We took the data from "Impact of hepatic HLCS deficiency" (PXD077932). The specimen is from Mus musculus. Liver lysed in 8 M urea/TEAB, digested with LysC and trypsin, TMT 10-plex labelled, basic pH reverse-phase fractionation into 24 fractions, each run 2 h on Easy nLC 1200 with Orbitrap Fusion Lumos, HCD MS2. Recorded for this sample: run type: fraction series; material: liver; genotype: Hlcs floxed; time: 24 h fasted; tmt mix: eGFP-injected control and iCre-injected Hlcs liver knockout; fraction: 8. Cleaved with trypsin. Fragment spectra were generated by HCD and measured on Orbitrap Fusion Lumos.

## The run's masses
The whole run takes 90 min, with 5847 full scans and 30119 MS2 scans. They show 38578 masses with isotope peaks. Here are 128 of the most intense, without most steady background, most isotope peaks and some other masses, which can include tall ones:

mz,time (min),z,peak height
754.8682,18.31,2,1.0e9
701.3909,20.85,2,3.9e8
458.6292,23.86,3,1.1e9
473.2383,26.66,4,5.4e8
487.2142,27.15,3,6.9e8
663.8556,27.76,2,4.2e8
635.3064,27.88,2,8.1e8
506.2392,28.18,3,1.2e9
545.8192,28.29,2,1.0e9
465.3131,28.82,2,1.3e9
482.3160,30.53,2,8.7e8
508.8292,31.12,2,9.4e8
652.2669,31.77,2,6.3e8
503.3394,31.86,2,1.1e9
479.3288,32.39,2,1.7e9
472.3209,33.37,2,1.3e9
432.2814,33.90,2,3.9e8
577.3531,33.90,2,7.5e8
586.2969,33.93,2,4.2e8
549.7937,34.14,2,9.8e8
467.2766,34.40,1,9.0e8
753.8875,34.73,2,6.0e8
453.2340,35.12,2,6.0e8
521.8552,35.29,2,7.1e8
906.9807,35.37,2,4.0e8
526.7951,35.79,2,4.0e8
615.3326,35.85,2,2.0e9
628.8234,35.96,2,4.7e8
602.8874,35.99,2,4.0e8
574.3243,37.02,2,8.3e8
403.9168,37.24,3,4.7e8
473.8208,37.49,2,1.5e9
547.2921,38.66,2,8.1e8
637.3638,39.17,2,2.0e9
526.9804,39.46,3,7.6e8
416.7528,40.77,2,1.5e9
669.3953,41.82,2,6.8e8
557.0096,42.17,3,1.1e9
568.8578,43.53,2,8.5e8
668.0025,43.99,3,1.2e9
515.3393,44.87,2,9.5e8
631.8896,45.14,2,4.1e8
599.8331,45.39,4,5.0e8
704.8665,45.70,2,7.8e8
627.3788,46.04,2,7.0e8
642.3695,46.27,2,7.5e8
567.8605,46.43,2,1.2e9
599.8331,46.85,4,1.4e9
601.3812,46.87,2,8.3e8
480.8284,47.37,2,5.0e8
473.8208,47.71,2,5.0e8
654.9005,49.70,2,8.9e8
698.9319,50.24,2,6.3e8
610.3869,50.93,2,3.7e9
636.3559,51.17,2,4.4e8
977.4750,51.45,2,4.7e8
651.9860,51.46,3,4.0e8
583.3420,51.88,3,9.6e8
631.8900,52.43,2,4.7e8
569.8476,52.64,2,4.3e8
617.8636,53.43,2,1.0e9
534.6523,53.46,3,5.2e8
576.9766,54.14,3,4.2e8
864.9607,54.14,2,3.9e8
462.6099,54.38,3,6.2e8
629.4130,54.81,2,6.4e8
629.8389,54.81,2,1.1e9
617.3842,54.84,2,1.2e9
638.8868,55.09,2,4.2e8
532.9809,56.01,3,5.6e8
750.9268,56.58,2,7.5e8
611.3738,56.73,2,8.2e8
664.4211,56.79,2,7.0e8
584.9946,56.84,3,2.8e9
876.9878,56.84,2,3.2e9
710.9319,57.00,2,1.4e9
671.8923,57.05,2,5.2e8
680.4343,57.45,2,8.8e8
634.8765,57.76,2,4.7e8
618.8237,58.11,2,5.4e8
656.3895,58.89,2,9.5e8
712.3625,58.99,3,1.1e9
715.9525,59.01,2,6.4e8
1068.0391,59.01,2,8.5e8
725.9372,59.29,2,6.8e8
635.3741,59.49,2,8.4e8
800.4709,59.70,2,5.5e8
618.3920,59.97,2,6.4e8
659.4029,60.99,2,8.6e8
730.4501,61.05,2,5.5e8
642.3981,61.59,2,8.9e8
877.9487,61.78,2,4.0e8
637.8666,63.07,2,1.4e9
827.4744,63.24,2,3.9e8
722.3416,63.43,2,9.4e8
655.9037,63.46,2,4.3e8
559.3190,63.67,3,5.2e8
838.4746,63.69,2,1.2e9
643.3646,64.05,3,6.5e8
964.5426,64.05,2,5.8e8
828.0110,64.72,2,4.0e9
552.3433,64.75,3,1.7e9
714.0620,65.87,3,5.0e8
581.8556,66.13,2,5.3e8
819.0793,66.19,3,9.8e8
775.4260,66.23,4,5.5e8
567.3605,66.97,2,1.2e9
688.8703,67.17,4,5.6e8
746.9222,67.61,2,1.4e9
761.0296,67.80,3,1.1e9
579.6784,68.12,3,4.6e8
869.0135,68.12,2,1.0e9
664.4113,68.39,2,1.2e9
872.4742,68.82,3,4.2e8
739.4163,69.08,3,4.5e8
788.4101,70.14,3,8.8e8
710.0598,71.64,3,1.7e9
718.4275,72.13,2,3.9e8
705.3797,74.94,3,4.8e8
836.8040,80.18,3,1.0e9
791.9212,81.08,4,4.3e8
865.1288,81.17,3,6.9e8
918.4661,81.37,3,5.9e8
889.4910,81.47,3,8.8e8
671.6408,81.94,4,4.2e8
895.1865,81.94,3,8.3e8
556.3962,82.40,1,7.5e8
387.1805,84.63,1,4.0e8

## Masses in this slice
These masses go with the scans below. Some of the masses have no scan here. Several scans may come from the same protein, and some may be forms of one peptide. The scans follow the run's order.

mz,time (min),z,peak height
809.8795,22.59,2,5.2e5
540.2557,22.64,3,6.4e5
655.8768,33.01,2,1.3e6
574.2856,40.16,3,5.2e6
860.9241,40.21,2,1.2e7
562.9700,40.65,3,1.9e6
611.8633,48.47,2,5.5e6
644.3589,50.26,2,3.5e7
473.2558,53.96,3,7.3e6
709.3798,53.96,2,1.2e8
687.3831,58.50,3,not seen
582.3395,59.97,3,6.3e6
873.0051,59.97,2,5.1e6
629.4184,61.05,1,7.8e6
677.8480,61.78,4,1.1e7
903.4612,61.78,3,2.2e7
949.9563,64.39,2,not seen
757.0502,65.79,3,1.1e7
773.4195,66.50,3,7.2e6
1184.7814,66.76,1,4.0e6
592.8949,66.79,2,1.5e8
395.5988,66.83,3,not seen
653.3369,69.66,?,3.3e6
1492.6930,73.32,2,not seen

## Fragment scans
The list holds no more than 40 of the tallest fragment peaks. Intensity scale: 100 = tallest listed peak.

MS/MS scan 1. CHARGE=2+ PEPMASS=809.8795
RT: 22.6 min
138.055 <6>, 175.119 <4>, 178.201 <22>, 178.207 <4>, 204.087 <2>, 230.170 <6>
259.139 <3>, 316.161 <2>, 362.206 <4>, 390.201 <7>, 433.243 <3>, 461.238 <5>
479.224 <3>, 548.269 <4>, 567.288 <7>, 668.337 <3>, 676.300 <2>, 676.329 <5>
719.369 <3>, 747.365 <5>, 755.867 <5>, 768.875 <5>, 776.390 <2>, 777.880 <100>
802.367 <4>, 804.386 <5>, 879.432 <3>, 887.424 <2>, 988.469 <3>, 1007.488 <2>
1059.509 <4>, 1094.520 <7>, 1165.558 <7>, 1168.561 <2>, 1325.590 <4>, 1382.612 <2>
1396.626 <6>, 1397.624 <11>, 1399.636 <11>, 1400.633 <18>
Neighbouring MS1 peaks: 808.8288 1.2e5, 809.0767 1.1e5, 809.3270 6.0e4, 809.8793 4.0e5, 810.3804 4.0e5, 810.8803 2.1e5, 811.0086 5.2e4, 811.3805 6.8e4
Putative IDs:
#1 [TMT6plex]-C[Carbamidomethyl]ASQAGM[Oxidation]TAYGTR (98%)
Protein: Calponin-3 (Cnn3, Q9DAW9)
What each peak is:
m/z 175.119: y1
m/z 567.288: y5
m/z 668.337: y6
m/z 390.201: b1
m/z 461.238: b2
m/z 548.269: b3
m/z 676.329: b4
m/z 747.365: b5
m/z 804.386: b6
m/z 259.139: y2-NH3
m/z 316.161: y3-NH3
m/z 479.224: y4-NH3
m/z 879.432: y9-CH4SO
m/z 1007.488: y10-CH4SO
m/z 1094.520: y11-CH4SO
m/z 1165.558: y12-CH4SO
m/z 887.424: b7-CH4SO
m/z 988.469: b8-CH4SO
m/z 1059.509: b9-CH4SO
m/z 1325.590: b11-H2O
m/z 362.206: a1
m/z 433.243: a2
m/z 719.369: a5
m/z 776.390: a6
m/z 777.880: parent-CH4SO^2+
m/z 230.170: cleaved tag

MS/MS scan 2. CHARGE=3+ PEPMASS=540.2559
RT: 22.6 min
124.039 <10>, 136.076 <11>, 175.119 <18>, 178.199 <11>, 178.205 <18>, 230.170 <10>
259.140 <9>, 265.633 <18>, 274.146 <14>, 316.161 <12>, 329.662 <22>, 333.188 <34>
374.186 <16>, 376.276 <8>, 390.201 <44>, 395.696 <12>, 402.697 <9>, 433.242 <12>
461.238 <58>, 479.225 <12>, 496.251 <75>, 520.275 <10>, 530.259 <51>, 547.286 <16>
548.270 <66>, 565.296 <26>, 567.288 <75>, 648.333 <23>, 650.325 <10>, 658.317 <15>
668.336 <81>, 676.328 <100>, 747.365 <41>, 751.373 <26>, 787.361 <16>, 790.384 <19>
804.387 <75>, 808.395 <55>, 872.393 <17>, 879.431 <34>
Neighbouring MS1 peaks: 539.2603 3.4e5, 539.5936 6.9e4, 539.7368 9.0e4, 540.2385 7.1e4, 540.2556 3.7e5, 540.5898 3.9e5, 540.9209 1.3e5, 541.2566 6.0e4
Same neutral mass as scan 1, in a different charge state and at about the same time. Recurring here: that scan's b2, b3, b4, b5, b6, y1, y5 and y6.
Putative IDs:
#1 [TMT6plex]-C[Carbamidomethyl]ASQAGM[Oxidation]TAYGTR (99%)
Protein: Calponin-3 (Cnn3, Q9DAW9)
What each peak is:
m/z 175.119: y1
m/z 333.188: y3
m/z 496.251: y4
m/z 567.288: y5
m/z 668.336: y6
m/z 872.393: y8
m/z 390.201: b1
m/z 461.238: b2
m/z 548.270: b3
m/z 676.328: b4
m/z 747.365: b5
m/z 804.387: b6
m/z 259.140: y2-NH3
m/z 316.161: y3-NH3
m/z 479.225: y4-NH3
m/z 650.325: y6-H2O
m/z 751.373: y7-CH4SO
m/z 808.395: y8-CH4SO
m/z 879.431: y9-CH4SO
m/z 530.259: b3-H2O
m/z 658.317: b4-H2O
m/z 787.361: b6-NH3
m/z 433.242: a2
m/z 520.275: a3
m/z 648.333: a4
m/z 136.076: immonium Y
m/z 230.170: cleaved tag

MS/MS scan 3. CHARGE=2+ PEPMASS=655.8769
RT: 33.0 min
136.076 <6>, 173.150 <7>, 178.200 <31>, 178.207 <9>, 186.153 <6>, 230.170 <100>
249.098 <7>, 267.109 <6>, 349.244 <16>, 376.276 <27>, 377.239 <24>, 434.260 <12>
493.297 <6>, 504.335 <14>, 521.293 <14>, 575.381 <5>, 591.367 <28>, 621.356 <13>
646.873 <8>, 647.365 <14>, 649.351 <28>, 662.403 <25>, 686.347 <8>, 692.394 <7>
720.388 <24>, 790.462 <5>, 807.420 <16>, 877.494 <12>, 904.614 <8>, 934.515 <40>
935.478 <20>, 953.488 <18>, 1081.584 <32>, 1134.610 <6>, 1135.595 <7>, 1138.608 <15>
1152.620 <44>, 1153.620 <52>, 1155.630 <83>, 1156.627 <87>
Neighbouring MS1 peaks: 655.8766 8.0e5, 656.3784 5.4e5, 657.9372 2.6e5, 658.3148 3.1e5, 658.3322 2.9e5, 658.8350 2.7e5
Putative IDs:
#1 [TMT6plex]-FGSQASQK[TMT6plex] (99%)
Protein: ADP-ribosylation factor GTPase-activating protein 1 (Arfgap1, Q9EPJ9)
What each peak is:
m/z 376.276: y1
m/z 504.335: y2
m/z 591.367: y3
m/z 662.403: y4
m/z 790.462: y5
m/z 877.494: y6
m/z 934.515: y7
m/z 377.239: b1
m/z 434.260: b2
m/z 521.293: b3
m/z 649.351: b4
m/z 720.388: b5
m/z 807.420: b6
m/z 935.478: b7
m/z 349.244: a1
m/z 493.297: a3
m/z 621.356: a4
m/z 692.394: a5
m/z 646.873: parent-H2O^2+
m/z 647.365: parent-NH3^2+
m/z 230.170: cleaved tag

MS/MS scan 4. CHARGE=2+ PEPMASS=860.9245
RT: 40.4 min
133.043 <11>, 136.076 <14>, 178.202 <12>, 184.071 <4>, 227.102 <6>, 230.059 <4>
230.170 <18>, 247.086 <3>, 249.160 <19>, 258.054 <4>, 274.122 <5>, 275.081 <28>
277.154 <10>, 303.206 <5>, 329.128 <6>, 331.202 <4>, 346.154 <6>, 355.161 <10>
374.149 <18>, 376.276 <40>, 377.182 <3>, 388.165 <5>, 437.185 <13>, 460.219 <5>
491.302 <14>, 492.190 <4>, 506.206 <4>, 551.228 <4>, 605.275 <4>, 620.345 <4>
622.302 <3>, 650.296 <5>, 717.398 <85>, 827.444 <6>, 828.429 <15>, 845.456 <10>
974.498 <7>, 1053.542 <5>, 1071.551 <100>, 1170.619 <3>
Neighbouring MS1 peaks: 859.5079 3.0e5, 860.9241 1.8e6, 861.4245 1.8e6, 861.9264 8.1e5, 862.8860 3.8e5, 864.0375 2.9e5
Putative IDs:
#1 YLC[Carbamidomethyl]NVPEQPEDK[TMT6plex] (99%)
Protein: Long-chain fatty acid transport protein 5 (Slc27a5, Q4LDG0)
What each peak is:
m/z 376.276: y1
m/z 491.302: y2
m/z 620.345: y3
m/z 717.398: y4
m/z 845.456: y5
m/z 974.498: y6
m/z 1071.551: y7
m/z 1170.619: y8
m/z 277.154: b2
m/z 437.185: b3
m/z 551.228: b4
m/z 650.296: b5
m/z 827.444: y5-H2O
m/z 828.429: y5-NH3
m/z 1053.542: y7-H2O
m/z 249.160: a2
m/z 622.302: a5
m/z 227.102: PE internal
m/z 247.086: C[Carbamidomethyl]N-CO internal
m/z 274.122: LC[Carbamidomethyl] internal
m/z 275.081: C[Carbamidomethyl]N internal
m/z 355.161: PEQ internal
m/z 374.149: C[Carbamidomethyl]NV internal
m/z 388.165: LC[Carbamidomethyl]N internal
m/z 133.043: immonium C(cam)
m/z 136.076: immonium Y
m/z 230.170: cleaved tag

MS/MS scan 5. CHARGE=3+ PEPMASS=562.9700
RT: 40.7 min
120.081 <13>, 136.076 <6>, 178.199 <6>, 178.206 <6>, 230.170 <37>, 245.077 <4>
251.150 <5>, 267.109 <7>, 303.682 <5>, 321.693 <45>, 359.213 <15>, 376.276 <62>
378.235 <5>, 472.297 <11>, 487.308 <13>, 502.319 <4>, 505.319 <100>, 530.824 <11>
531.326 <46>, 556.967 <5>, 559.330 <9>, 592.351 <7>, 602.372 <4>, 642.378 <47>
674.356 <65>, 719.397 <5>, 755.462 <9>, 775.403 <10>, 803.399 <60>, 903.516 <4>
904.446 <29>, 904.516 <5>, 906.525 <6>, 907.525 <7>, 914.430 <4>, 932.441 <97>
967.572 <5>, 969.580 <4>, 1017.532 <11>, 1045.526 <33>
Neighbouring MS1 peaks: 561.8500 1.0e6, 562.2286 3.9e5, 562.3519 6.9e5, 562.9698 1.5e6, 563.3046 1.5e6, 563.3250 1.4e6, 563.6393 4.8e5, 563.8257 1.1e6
Putative IDs:
#1 [TMT6plex]-ELSDEELHEK[TMT6plex] (99%)
Protein: Interferon-induced very large GTPase 1 (Gvin1, Q80SU7)
What each peak is:
m/z 376.276: y1
m/z 505.319: y2
m/z 642.378: y3
m/z 321.693: y3^2+
m/z 755.462: y4
m/z 378.235: y4^2+
m/z 359.213: b1
m/z 472.297: b2
m/z 559.330: b3
m/z 674.356: b4
m/z 803.399: b5
m/z 932.441: b6
m/z 1045.526: b7
m/z 487.308: y2-H2O
m/z 914.430: b6-H2O
m/z 775.403: a5
m/z 904.446: a6
m/z 1017.532: a7
m/z 556.967: parent-H2O^3+
m/z 245.077: DE internal
m/z 251.150: LH internal
m/z 267.109: HE internal
m/z 230.170: cleaved tag

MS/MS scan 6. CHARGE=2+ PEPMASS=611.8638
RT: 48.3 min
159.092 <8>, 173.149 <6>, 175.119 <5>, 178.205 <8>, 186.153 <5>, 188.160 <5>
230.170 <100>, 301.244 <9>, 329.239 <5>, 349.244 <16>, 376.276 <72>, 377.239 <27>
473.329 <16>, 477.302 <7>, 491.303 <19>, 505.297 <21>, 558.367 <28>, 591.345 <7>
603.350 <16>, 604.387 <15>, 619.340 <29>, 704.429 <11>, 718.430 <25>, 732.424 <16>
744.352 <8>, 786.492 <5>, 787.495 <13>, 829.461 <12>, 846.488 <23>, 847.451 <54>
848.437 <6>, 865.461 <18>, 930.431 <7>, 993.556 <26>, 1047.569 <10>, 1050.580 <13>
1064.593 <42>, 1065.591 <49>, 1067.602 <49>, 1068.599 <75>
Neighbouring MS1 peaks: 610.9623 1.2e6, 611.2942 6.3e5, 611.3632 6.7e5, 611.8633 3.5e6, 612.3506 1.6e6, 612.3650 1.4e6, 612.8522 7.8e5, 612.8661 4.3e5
Putative IDs:
#1 [TMT6plex]-FGADINK[TMT6plex] (45%)
Protein: Synaptonemal complex protein 3 (Sycp3, P70281), if the peptide is right
What each peak is:
m/z 376.276: y1
m/z 718.430: y4
m/z 846.488: y6
m/z 377.239: b1
m/z 505.297: b3
m/z 847.451: b6
m/z 829.461: y6-NH3
m/z 349.244: a1
m/z 477.302: a3
m/z 603.350: parent-NH3^2+
m/z 230.170: cleaved tag

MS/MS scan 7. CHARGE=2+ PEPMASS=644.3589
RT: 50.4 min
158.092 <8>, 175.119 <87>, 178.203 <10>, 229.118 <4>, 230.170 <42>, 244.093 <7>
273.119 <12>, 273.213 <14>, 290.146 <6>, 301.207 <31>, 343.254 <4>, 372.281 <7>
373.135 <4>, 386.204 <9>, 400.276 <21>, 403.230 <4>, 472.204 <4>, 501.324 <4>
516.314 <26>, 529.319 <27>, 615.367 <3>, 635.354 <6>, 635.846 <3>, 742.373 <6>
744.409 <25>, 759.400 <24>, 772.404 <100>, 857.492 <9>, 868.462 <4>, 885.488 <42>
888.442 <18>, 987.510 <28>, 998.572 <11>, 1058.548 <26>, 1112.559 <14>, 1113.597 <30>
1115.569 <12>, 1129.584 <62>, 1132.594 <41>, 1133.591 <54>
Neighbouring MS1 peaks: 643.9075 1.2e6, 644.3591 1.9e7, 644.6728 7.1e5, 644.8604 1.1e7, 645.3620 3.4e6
Putative IDs:
#1 [TMT6plex]-AVENELLDR (99%)
Protein: Glutathione synthetase (Gss, P51855)
What each peak is:
m/z 175.119: y1
m/z 290.146: y2
m/z 403.230: y3
m/z 516.314: y4
m/z 759.400: y6
m/z 888.442: y7
m/z 987.510: y8
m/z 301.207: b1
m/z 400.276: b2
m/z 529.319: b3
m/z 772.404: b5
m/z 885.488: b6
m/z 998.572: b7
m/z 1113.597: b8
m/z 158.092: y1-NH3
m/z 273.119: y2-NH3
m/z 386.204: y3-NH3
m/z 742.373: y6-NH3
m/z 868.462: b6-NH3
m/z 273.213: a1
m/z 372.281: a2
m/z 501.324: a3
m/z 744.409: a5
m/z 857.492: a6
m/z 635.354: parent-H2O^2+
m/z 635.846: parent-NH3^2+
m/z 229.118: VE internal
m/z 244.093: EN internal
m/z 373.135: ENE internal
m/z 472.204: VENE internal
m/z 230.170: cleaved tag

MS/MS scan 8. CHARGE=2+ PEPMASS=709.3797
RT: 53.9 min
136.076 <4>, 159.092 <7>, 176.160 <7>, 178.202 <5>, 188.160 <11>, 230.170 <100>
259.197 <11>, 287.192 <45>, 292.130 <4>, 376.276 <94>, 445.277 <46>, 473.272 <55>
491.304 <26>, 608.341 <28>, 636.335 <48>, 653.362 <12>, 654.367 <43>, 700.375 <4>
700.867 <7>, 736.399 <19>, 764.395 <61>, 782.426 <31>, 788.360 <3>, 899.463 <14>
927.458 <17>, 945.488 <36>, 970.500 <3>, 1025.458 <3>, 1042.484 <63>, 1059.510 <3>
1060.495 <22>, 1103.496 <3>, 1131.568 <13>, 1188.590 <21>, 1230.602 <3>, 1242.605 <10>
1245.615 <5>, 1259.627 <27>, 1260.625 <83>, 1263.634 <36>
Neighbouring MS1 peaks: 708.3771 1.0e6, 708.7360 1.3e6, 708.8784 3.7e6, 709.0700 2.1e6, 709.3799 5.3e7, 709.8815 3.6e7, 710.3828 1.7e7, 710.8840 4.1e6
Putative IDs:
#1 [TMT6plex]-GWYQYDK[TMT6plex] (99%)
Protein: Peroxisomal bifunctional enzyme (Ehhadh, Q9DBM2)
What each peak is:
m/z 376.276: y1
m/z 491.304: y2
m/z 654.367: y3
m/z 782.426: y4
m/z 945.488: y5
m/z 1131.568: y6
m/z 287.192: b1
m/z 473.272: b2
m/z 636.335: b3
m/z 764.395: b4
m/z 927.458: b5
m/z 1042.484: b6
m/z 1025.458: b6-NH3
m/z 259.197: a1
m/z 445.277: a2
m/z 608.341: a3
m/z 736.399: a4
m/z 899.463: a5
m/z 700.375: parent-H2O^2+
m/z 700.867: parent-NH3^2+
m/z 292.130: YQ internal
m/z 136.076: immonium Y
m/z 159.092: immonium W
m/z 230.170: cleaved tag

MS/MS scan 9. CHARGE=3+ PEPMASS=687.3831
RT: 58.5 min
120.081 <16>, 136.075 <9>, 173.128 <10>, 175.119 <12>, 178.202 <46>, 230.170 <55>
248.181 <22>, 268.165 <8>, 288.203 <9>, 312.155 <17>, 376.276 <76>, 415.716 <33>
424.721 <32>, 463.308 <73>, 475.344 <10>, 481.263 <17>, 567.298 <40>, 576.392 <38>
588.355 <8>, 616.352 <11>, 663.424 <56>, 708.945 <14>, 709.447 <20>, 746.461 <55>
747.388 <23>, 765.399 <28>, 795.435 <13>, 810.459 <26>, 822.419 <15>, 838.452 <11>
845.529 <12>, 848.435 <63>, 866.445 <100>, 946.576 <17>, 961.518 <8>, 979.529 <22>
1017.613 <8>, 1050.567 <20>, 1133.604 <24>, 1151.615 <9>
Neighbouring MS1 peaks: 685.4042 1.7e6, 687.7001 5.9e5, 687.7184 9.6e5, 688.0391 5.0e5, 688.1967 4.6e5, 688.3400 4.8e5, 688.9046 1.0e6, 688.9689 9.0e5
Putative IDs:
#1 [TMT6plex]-YSSPTTIATVM[Oxidation]SLSK[TMT6plex] (99%)
Protein: Peroxisomal bifunctional enzyme (Ehhadh, Q9DBM2)
What each peak is:
m/z 376.276: y1
m/z 463.308: y2
m/z 576.392: y3
m/z 663.424: y4
m/z 810.459: y5
m/z 567.298: b3
m/z 765.399: b5
m/z 866.445: b6
m/z 979.529: b7
m/z 1050.567: b8
m/z 1151.615: b9
m/z 746.461: y5-CH4SO
m/z 845.529: y6-CH4SO
m/z 946.576: y7-CH4SO
m/z 1017.613: y8-CH4SO
m/z 747.388: b5-H2O
m/z 848.435: b6-H2O
m/z 961.518: b7-H2O
m/z 1133.604: b9-H2O
m/z 838.452: a6
m/z 136.075: immonium Y
m/z 230.170: cleaved tag

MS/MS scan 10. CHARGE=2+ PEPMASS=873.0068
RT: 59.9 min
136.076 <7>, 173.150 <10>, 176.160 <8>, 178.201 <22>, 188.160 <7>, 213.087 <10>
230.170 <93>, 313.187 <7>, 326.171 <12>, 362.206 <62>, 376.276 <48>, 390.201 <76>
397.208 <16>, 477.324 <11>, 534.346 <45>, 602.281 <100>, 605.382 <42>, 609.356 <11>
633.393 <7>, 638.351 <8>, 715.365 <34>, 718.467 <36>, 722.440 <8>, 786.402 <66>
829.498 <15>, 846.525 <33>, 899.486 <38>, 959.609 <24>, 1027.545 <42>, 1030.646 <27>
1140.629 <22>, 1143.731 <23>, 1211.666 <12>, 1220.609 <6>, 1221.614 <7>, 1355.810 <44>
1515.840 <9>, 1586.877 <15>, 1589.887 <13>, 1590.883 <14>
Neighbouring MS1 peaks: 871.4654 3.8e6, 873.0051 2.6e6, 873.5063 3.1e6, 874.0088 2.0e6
Putative IDs:
#1 [TMT6plex]-C[Carbamidomethyl]PDIAIQLAGTK[TMT6plex] (99%)
Protein: Glutathione synthetase (Gss, P51855)
What each peak is:
m/z 376.276: y1
m/z 477.324: y2
m/z 534.346: y3
m/z 605.382: y4
m/z 718.467: y5
m/z 846.525: y6
m/z 959.609: y7
m/z 1030.646: y8
m/z 1143.731: y9
m/z 1355.810: y11
m/z 390.201: b1
m/z 602.281: b3
m/z 715.365: b4
m/z 786.402: b5
m/z 899.486: b6
m/z 1027.545: b7
m/z 1140.629: b8
m/z 1211.666: b9
m/z 829.498: y6-NH3
m/z 362.206: a1
m/z 213.087: PD internal
m/z 313.187: AIQ internal
m/z 326.171: PDI internal
m/z 397.208: PDIA internal
m/z 638.351: PDIAIQ internal
m/z 230.170: cleaved tag

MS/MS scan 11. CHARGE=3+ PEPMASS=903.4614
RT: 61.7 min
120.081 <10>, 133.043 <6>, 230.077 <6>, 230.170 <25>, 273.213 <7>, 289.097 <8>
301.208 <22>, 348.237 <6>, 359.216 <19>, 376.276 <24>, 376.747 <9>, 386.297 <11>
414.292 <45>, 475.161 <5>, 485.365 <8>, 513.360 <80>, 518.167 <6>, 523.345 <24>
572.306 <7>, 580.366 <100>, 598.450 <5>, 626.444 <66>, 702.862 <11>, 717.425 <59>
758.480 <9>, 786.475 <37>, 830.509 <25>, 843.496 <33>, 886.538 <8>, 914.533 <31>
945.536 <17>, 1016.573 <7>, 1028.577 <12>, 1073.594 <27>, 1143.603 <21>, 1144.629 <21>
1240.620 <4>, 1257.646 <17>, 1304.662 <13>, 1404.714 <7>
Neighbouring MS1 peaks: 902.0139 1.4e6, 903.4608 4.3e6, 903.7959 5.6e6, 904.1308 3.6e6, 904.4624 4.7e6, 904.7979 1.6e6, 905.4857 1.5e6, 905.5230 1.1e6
Putative IDs:
#1 [TMT6plex]-AIVIC[Carbamidomethyl]GANDNFC[Carbamidomethyl]AGADIHGFK[TMT6plex] (99%)
Protein: Peroxisomal bifunctional enzyme (Ehhadh, Q9DBM2)
What each peak is:
m/z 376.276: y1
m/z 523.345: y2
m/z 580.366: y3
m/z 717.425: y4
m/z 359.216: y4^2+
m/z 830.509: y5
m/z 945.536: y6
m/z 1016.573: y7
m/z 1073.594: y8
m/z 1144.629: y9
m/z 1304.662: y10
m/z 301.208: b1
m/z 414.292: b2
m/z 513.360: b3
m/z 626.444: b4
m/z 786.475: b5
m/z 843.496: b6
m/z 914.533: b7
m/z 1028.577: b8
m/z 1143.603: b9
m/z 1257.646: b10
m/z 1404.714: b11
m/z 1240.620: b10-NH3
m/z 273.213: a1
m/z 386.297: a2
m/z 485.365: a3
m/z 598.450: a4
m/z 758.480: a5
m/z 886.538: a7
m/z 230.077: ND internal
m/z 289.097: C[Carbamidomethyl]GA internal
m/z 120.081: immonium F
m/z 133.043: immonium C(cam)
m/z 230.170: cleaved tag

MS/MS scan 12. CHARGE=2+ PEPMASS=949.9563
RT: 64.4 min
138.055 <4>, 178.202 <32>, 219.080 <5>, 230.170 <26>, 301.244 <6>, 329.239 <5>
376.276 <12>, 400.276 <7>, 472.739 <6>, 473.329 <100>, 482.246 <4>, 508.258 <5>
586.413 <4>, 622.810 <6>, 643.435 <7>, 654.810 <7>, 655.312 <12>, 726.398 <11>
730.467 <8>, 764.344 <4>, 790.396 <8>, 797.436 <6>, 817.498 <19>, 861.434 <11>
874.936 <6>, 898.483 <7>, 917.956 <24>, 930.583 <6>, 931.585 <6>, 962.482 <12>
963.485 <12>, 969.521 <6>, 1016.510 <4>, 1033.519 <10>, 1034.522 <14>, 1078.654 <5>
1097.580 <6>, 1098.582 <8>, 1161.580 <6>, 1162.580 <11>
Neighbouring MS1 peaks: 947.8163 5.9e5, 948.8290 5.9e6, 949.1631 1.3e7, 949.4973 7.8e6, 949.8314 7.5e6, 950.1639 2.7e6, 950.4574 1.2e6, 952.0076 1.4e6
Putative IDs:
#1 [TMT6plex]-AC[Carbamidomethyl]SSELESLEM[Oxidation]ELR (60%)
Protein: Gasdermin-D (Gsdmd, Q9D8T2), if the peptide is right
What each peak is:
m/z 764.344: b5
m/z 917.956: parent-CH4SO^2+
m/z 230.170: cleaved tag

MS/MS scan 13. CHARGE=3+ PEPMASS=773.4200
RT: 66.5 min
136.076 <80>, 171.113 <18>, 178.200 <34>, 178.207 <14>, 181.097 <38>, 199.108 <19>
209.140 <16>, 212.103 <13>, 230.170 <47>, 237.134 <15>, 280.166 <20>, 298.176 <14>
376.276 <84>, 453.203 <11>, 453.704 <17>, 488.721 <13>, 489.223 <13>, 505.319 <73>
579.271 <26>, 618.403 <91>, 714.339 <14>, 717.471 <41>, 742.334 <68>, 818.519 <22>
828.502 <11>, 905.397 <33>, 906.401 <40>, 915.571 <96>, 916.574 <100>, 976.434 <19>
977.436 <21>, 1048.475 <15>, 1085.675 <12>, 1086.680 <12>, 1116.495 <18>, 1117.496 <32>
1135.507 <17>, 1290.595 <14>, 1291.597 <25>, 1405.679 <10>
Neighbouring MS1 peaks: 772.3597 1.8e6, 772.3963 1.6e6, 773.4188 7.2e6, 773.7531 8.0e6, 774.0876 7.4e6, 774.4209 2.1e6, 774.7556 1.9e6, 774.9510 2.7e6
Putative IDs:
#1 HVGGPMYYAASVGLPTVLEK[TMT6plex] (99%)
Protein: Peroxisomal bifunctional enzyme (Ehhadh, Q9DBM2)
What each peak is:
m/z 376.276: y1
m/z 505.319: y2
m/z 618.403: y3
m/z 717.471: y4
m/z 818.519: y5
m/z 915.571: y6
m/z 1085.675: y8
m/z 237.134: b2
m/z 579.271: b6
m/z 742.334: b7
m/z 905.397: b8
m/z 453.203: b8^2+
m/z 976.434: b9
m/z 488.721: b9^2+
m/z 1290.595: b13
m/z 1116.495: b11-H2O
m/z 209.140: a2
m/z 714.339: a7
m/z 171.113: GL internal
m/z 181.097: PT-H2O internal
m/z 199.108: PT internal
m/z 212.103: GGP internal
m/z 280.166: PTV-H2O internal
m/z 298.176: PTV internal
m/z 136.076: immonium Y
m/z 230.170: cleaved tag
m/z 489.223: b9^2+ 13C
m/z 916.574: y6 13C
m/z 977.436: b9 13C
m/z 1086.680: y8 13C

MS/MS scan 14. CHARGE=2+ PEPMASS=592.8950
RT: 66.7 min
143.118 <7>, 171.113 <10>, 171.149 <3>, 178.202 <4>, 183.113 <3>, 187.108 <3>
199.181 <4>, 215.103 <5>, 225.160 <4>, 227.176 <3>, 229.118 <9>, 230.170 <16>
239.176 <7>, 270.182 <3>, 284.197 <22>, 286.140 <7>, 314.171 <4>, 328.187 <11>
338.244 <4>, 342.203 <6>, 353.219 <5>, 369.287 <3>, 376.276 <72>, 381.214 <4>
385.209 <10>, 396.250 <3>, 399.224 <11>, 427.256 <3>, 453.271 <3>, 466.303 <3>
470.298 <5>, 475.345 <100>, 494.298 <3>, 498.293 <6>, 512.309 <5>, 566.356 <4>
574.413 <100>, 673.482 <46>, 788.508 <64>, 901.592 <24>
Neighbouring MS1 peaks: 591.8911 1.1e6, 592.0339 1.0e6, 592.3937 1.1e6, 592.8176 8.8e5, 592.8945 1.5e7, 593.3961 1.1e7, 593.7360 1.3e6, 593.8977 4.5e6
Putative IDs:
#1 LGILDVVVK[TMT6plex] (99%)
Protein: Peroxisomal bifunctional enzyme (Ehhadh, Q9DBM2)
What each peak is:
m/z 376.276: y1
m/z 475.345: y2
m/z 574.413: y3
m/z 673.482: y4
m/z 788.508: y5
m/z 901.592: y6
m/z 171.113: b2
m/z 284.197: b3
m/z 512.309: b5
m/z 494.298: b5-H2O
m/z 143.118: a2
m/z 187.108: DV-CO internal
m/z 199.181: IL-CO internal
m/z 215.103: DV internal
m/z 227.176: IL internal
m/z 229.118: LD internal
m/z 314.171: DVV internal
m/z 328.187: LDV internal
m/z 342.203: ILD internal
m/z 399.224: GILD internal
m/z 427.256: LDVV internal
m/z 230.170: cleaved tag

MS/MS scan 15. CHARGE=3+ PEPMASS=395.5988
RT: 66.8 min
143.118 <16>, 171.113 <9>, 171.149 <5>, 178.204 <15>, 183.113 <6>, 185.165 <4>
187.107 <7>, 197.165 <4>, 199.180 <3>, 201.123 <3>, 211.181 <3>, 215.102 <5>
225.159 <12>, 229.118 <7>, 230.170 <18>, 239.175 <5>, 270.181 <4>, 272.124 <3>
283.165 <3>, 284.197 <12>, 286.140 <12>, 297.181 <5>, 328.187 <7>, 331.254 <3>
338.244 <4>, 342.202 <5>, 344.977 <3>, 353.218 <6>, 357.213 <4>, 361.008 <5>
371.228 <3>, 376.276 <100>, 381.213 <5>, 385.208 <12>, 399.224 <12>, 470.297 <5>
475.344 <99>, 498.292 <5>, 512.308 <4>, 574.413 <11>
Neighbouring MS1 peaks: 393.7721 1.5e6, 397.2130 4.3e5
Same neutral mass as scan 14, at another charge and at about the same time. Shared peaks include scan 14's b2, b3, b5, y1, y2 and y3.
Putative IDs:
#1 LGILDVVVK[TMT6plex] (99%)
Protein: Peroxisomal bifunctional enzyme (Ehhadh, Q9DBM2)
What each peak is:
m/z 376.276: y1
m/z 475.344: y2
m/z 574.413: y3
m/z 171.113: b2
m/z 284.197: b3
m/z 512.308: b5
m/z 143.118: a2
m/z 187.107: DV-CO internal
m/z 201.123: LD-CO internal
m/z 215.102: DV internal
m/z 229.118: LD internal
m/z 328.187: LDV internal
m/z 342.202: ILD internal
m/z 399.224: GILD internal
m/z 230.170: cleaved tag

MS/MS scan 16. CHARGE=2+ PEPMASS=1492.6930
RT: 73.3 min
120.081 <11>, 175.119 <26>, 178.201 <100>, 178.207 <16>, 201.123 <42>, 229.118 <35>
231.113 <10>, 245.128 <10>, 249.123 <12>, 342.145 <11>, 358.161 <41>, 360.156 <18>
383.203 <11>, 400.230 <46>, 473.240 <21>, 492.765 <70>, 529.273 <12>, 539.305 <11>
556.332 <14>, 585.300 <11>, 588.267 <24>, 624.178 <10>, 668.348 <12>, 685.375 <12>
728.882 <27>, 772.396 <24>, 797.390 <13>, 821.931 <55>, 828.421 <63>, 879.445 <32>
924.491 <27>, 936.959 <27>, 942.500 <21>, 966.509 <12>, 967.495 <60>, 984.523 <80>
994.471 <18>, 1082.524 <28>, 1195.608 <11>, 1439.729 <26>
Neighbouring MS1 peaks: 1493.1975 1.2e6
Putative IDs:
#1 DLEFTIYDDDDVSPFLDGLEERPQR (99%)
Protein: Proteasome subunit alpha type-1 (Psma1, Q9R1P4)
What each peak is:
m/z 175.119: y1
m/z 400.230: y3
m/z 556.332: y4
m/z 685.375: y5
m/z 984.523: y8
m/z 728.882: y12^2+
m/z 772.396: y13^2+
m/z 821.931: y14^2+
m/z 879.445: y15^2+
m/z 936.959: y16^2+
m/z 994.471: y17^2+
m/z 229.118: b2
m/z 358.161: b3
m/z 383.203: y3-NH3
m/z 539.305: y4-NH3
m/z 668.348: y5-NH3
m/z 797.390: y6-NH3
m/z 966.509: y8-H2O
m/z 967.495: y8-NH3
m/z 1082.524: y9-NH3
m/z 1195.608: y10-NH3
m/z 1439.729: y12-NH3
m/z 588.267: b5-H2O
m/z 201.123: a2
m/z 231.113: FT-H2O internal
m/z 245.128: PF internal
m/z 249.123: FT internal
m/z 473.240: PFLD internal
m/z 120.081: immonium F

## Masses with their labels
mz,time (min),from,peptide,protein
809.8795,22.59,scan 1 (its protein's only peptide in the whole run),[TMT6plex]-C[Carbamidomethyl]ASQAGM[Oxidation]TAYGTR,Cnn3 (rests on one peptide)
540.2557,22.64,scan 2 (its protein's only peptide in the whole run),[TMT6plex]-C[Carbamidomethyl]ASQAGM[Oxidation]TAYGTR,Cnn3 (rests on one peptide)
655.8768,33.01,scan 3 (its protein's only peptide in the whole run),[TMT6plex]-FGSQASQK[TMT6plex],Arfgap1 (rests on one peptide)
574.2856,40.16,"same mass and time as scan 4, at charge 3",YLC[Carbamidomethyl]NVPEQPEDK[TMT6plex],Slc27a5
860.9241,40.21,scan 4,YLC[Carbamidomethyl]NVPEQPEDK[TMT6plex],Slc27a5
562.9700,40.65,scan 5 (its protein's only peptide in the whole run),[TMT6plex]-ELSDEELHEK[TMT6plex],Gvin1 (rests on one peptide)
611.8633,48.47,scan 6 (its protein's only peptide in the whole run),[TMT6plex]-FGADINK[TMT6plex] (only a guess),"Sycp3, if the peptide is right (rests on one peptide)"
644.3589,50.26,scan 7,[TMT6plex]-AVENELLDR,Gss
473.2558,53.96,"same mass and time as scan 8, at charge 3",[TMT6plex]-GWYQYDK[TMT6plex],Ehhadh
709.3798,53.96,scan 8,[TMT6plex]-GWYQYDK[TMT6plex],Ehhadh
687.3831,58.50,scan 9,[TMT6plex]-YSSPTTIATVM[Oxidation]SLSK[TMT6plex],Ehhadh
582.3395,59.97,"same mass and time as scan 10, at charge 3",[TMT6plex]-C[Carbamidomethyl]PDIAIQLAGTK[TMT6plex],Gss
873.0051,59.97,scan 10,[TMT6plex]-C[Carbamidomethyl]PDIAIQLAGTK[TMT6plex],Gss
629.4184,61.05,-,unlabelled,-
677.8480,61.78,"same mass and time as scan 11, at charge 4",[TMT6plex]-AIVIC[Carbamidomethyl]GANDNFC[Carbamidomethyl]AGADIHGFK[TMT6plex],Ehhadh
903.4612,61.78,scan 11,[TMT6plex]-AIVIC[Carbamidomethyl]GANDNFC[Carbamidomethyl]AGADIHGFK[TMT6plex],Ehhadh
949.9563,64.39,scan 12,[TMT6plex]-AC[Carbamidomethyl]SSELESLEM[Oxidation]ELR (uncertain),"Gsdmd, if the peptide is right"
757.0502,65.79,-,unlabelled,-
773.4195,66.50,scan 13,HVGGPMYYAASVGLPTVLEK[TMT6plex],Ehhadh
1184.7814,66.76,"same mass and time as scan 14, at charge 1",LGILDVVVK[TMT6plex],Ehhadh
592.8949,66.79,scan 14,LGILDVVVK[TMT6plex],Ehhadh
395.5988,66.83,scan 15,LGILDVVVK[TMT6plex],Ehhadh
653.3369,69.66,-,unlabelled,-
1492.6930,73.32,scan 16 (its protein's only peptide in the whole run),DLEFTIYDDDDVSPFLDGLEERPQR,Psma1 (rests on one peptide)

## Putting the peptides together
- Scans 7 and 10: 2 peptides of Glutathione synthetase (Gss, P51855). These scans cover residues 222-230 and 294-305 of its 474 residues.
- Scans 8, 9, 11, 13, 14 and 15: 5 peptides of Peroxisomal bifunctional enzyme (Ehhadh, Q9DBM2). These scans cover residues 47-67, 164-172, 445-459, 573-579 and 654-673 of its 718 residues.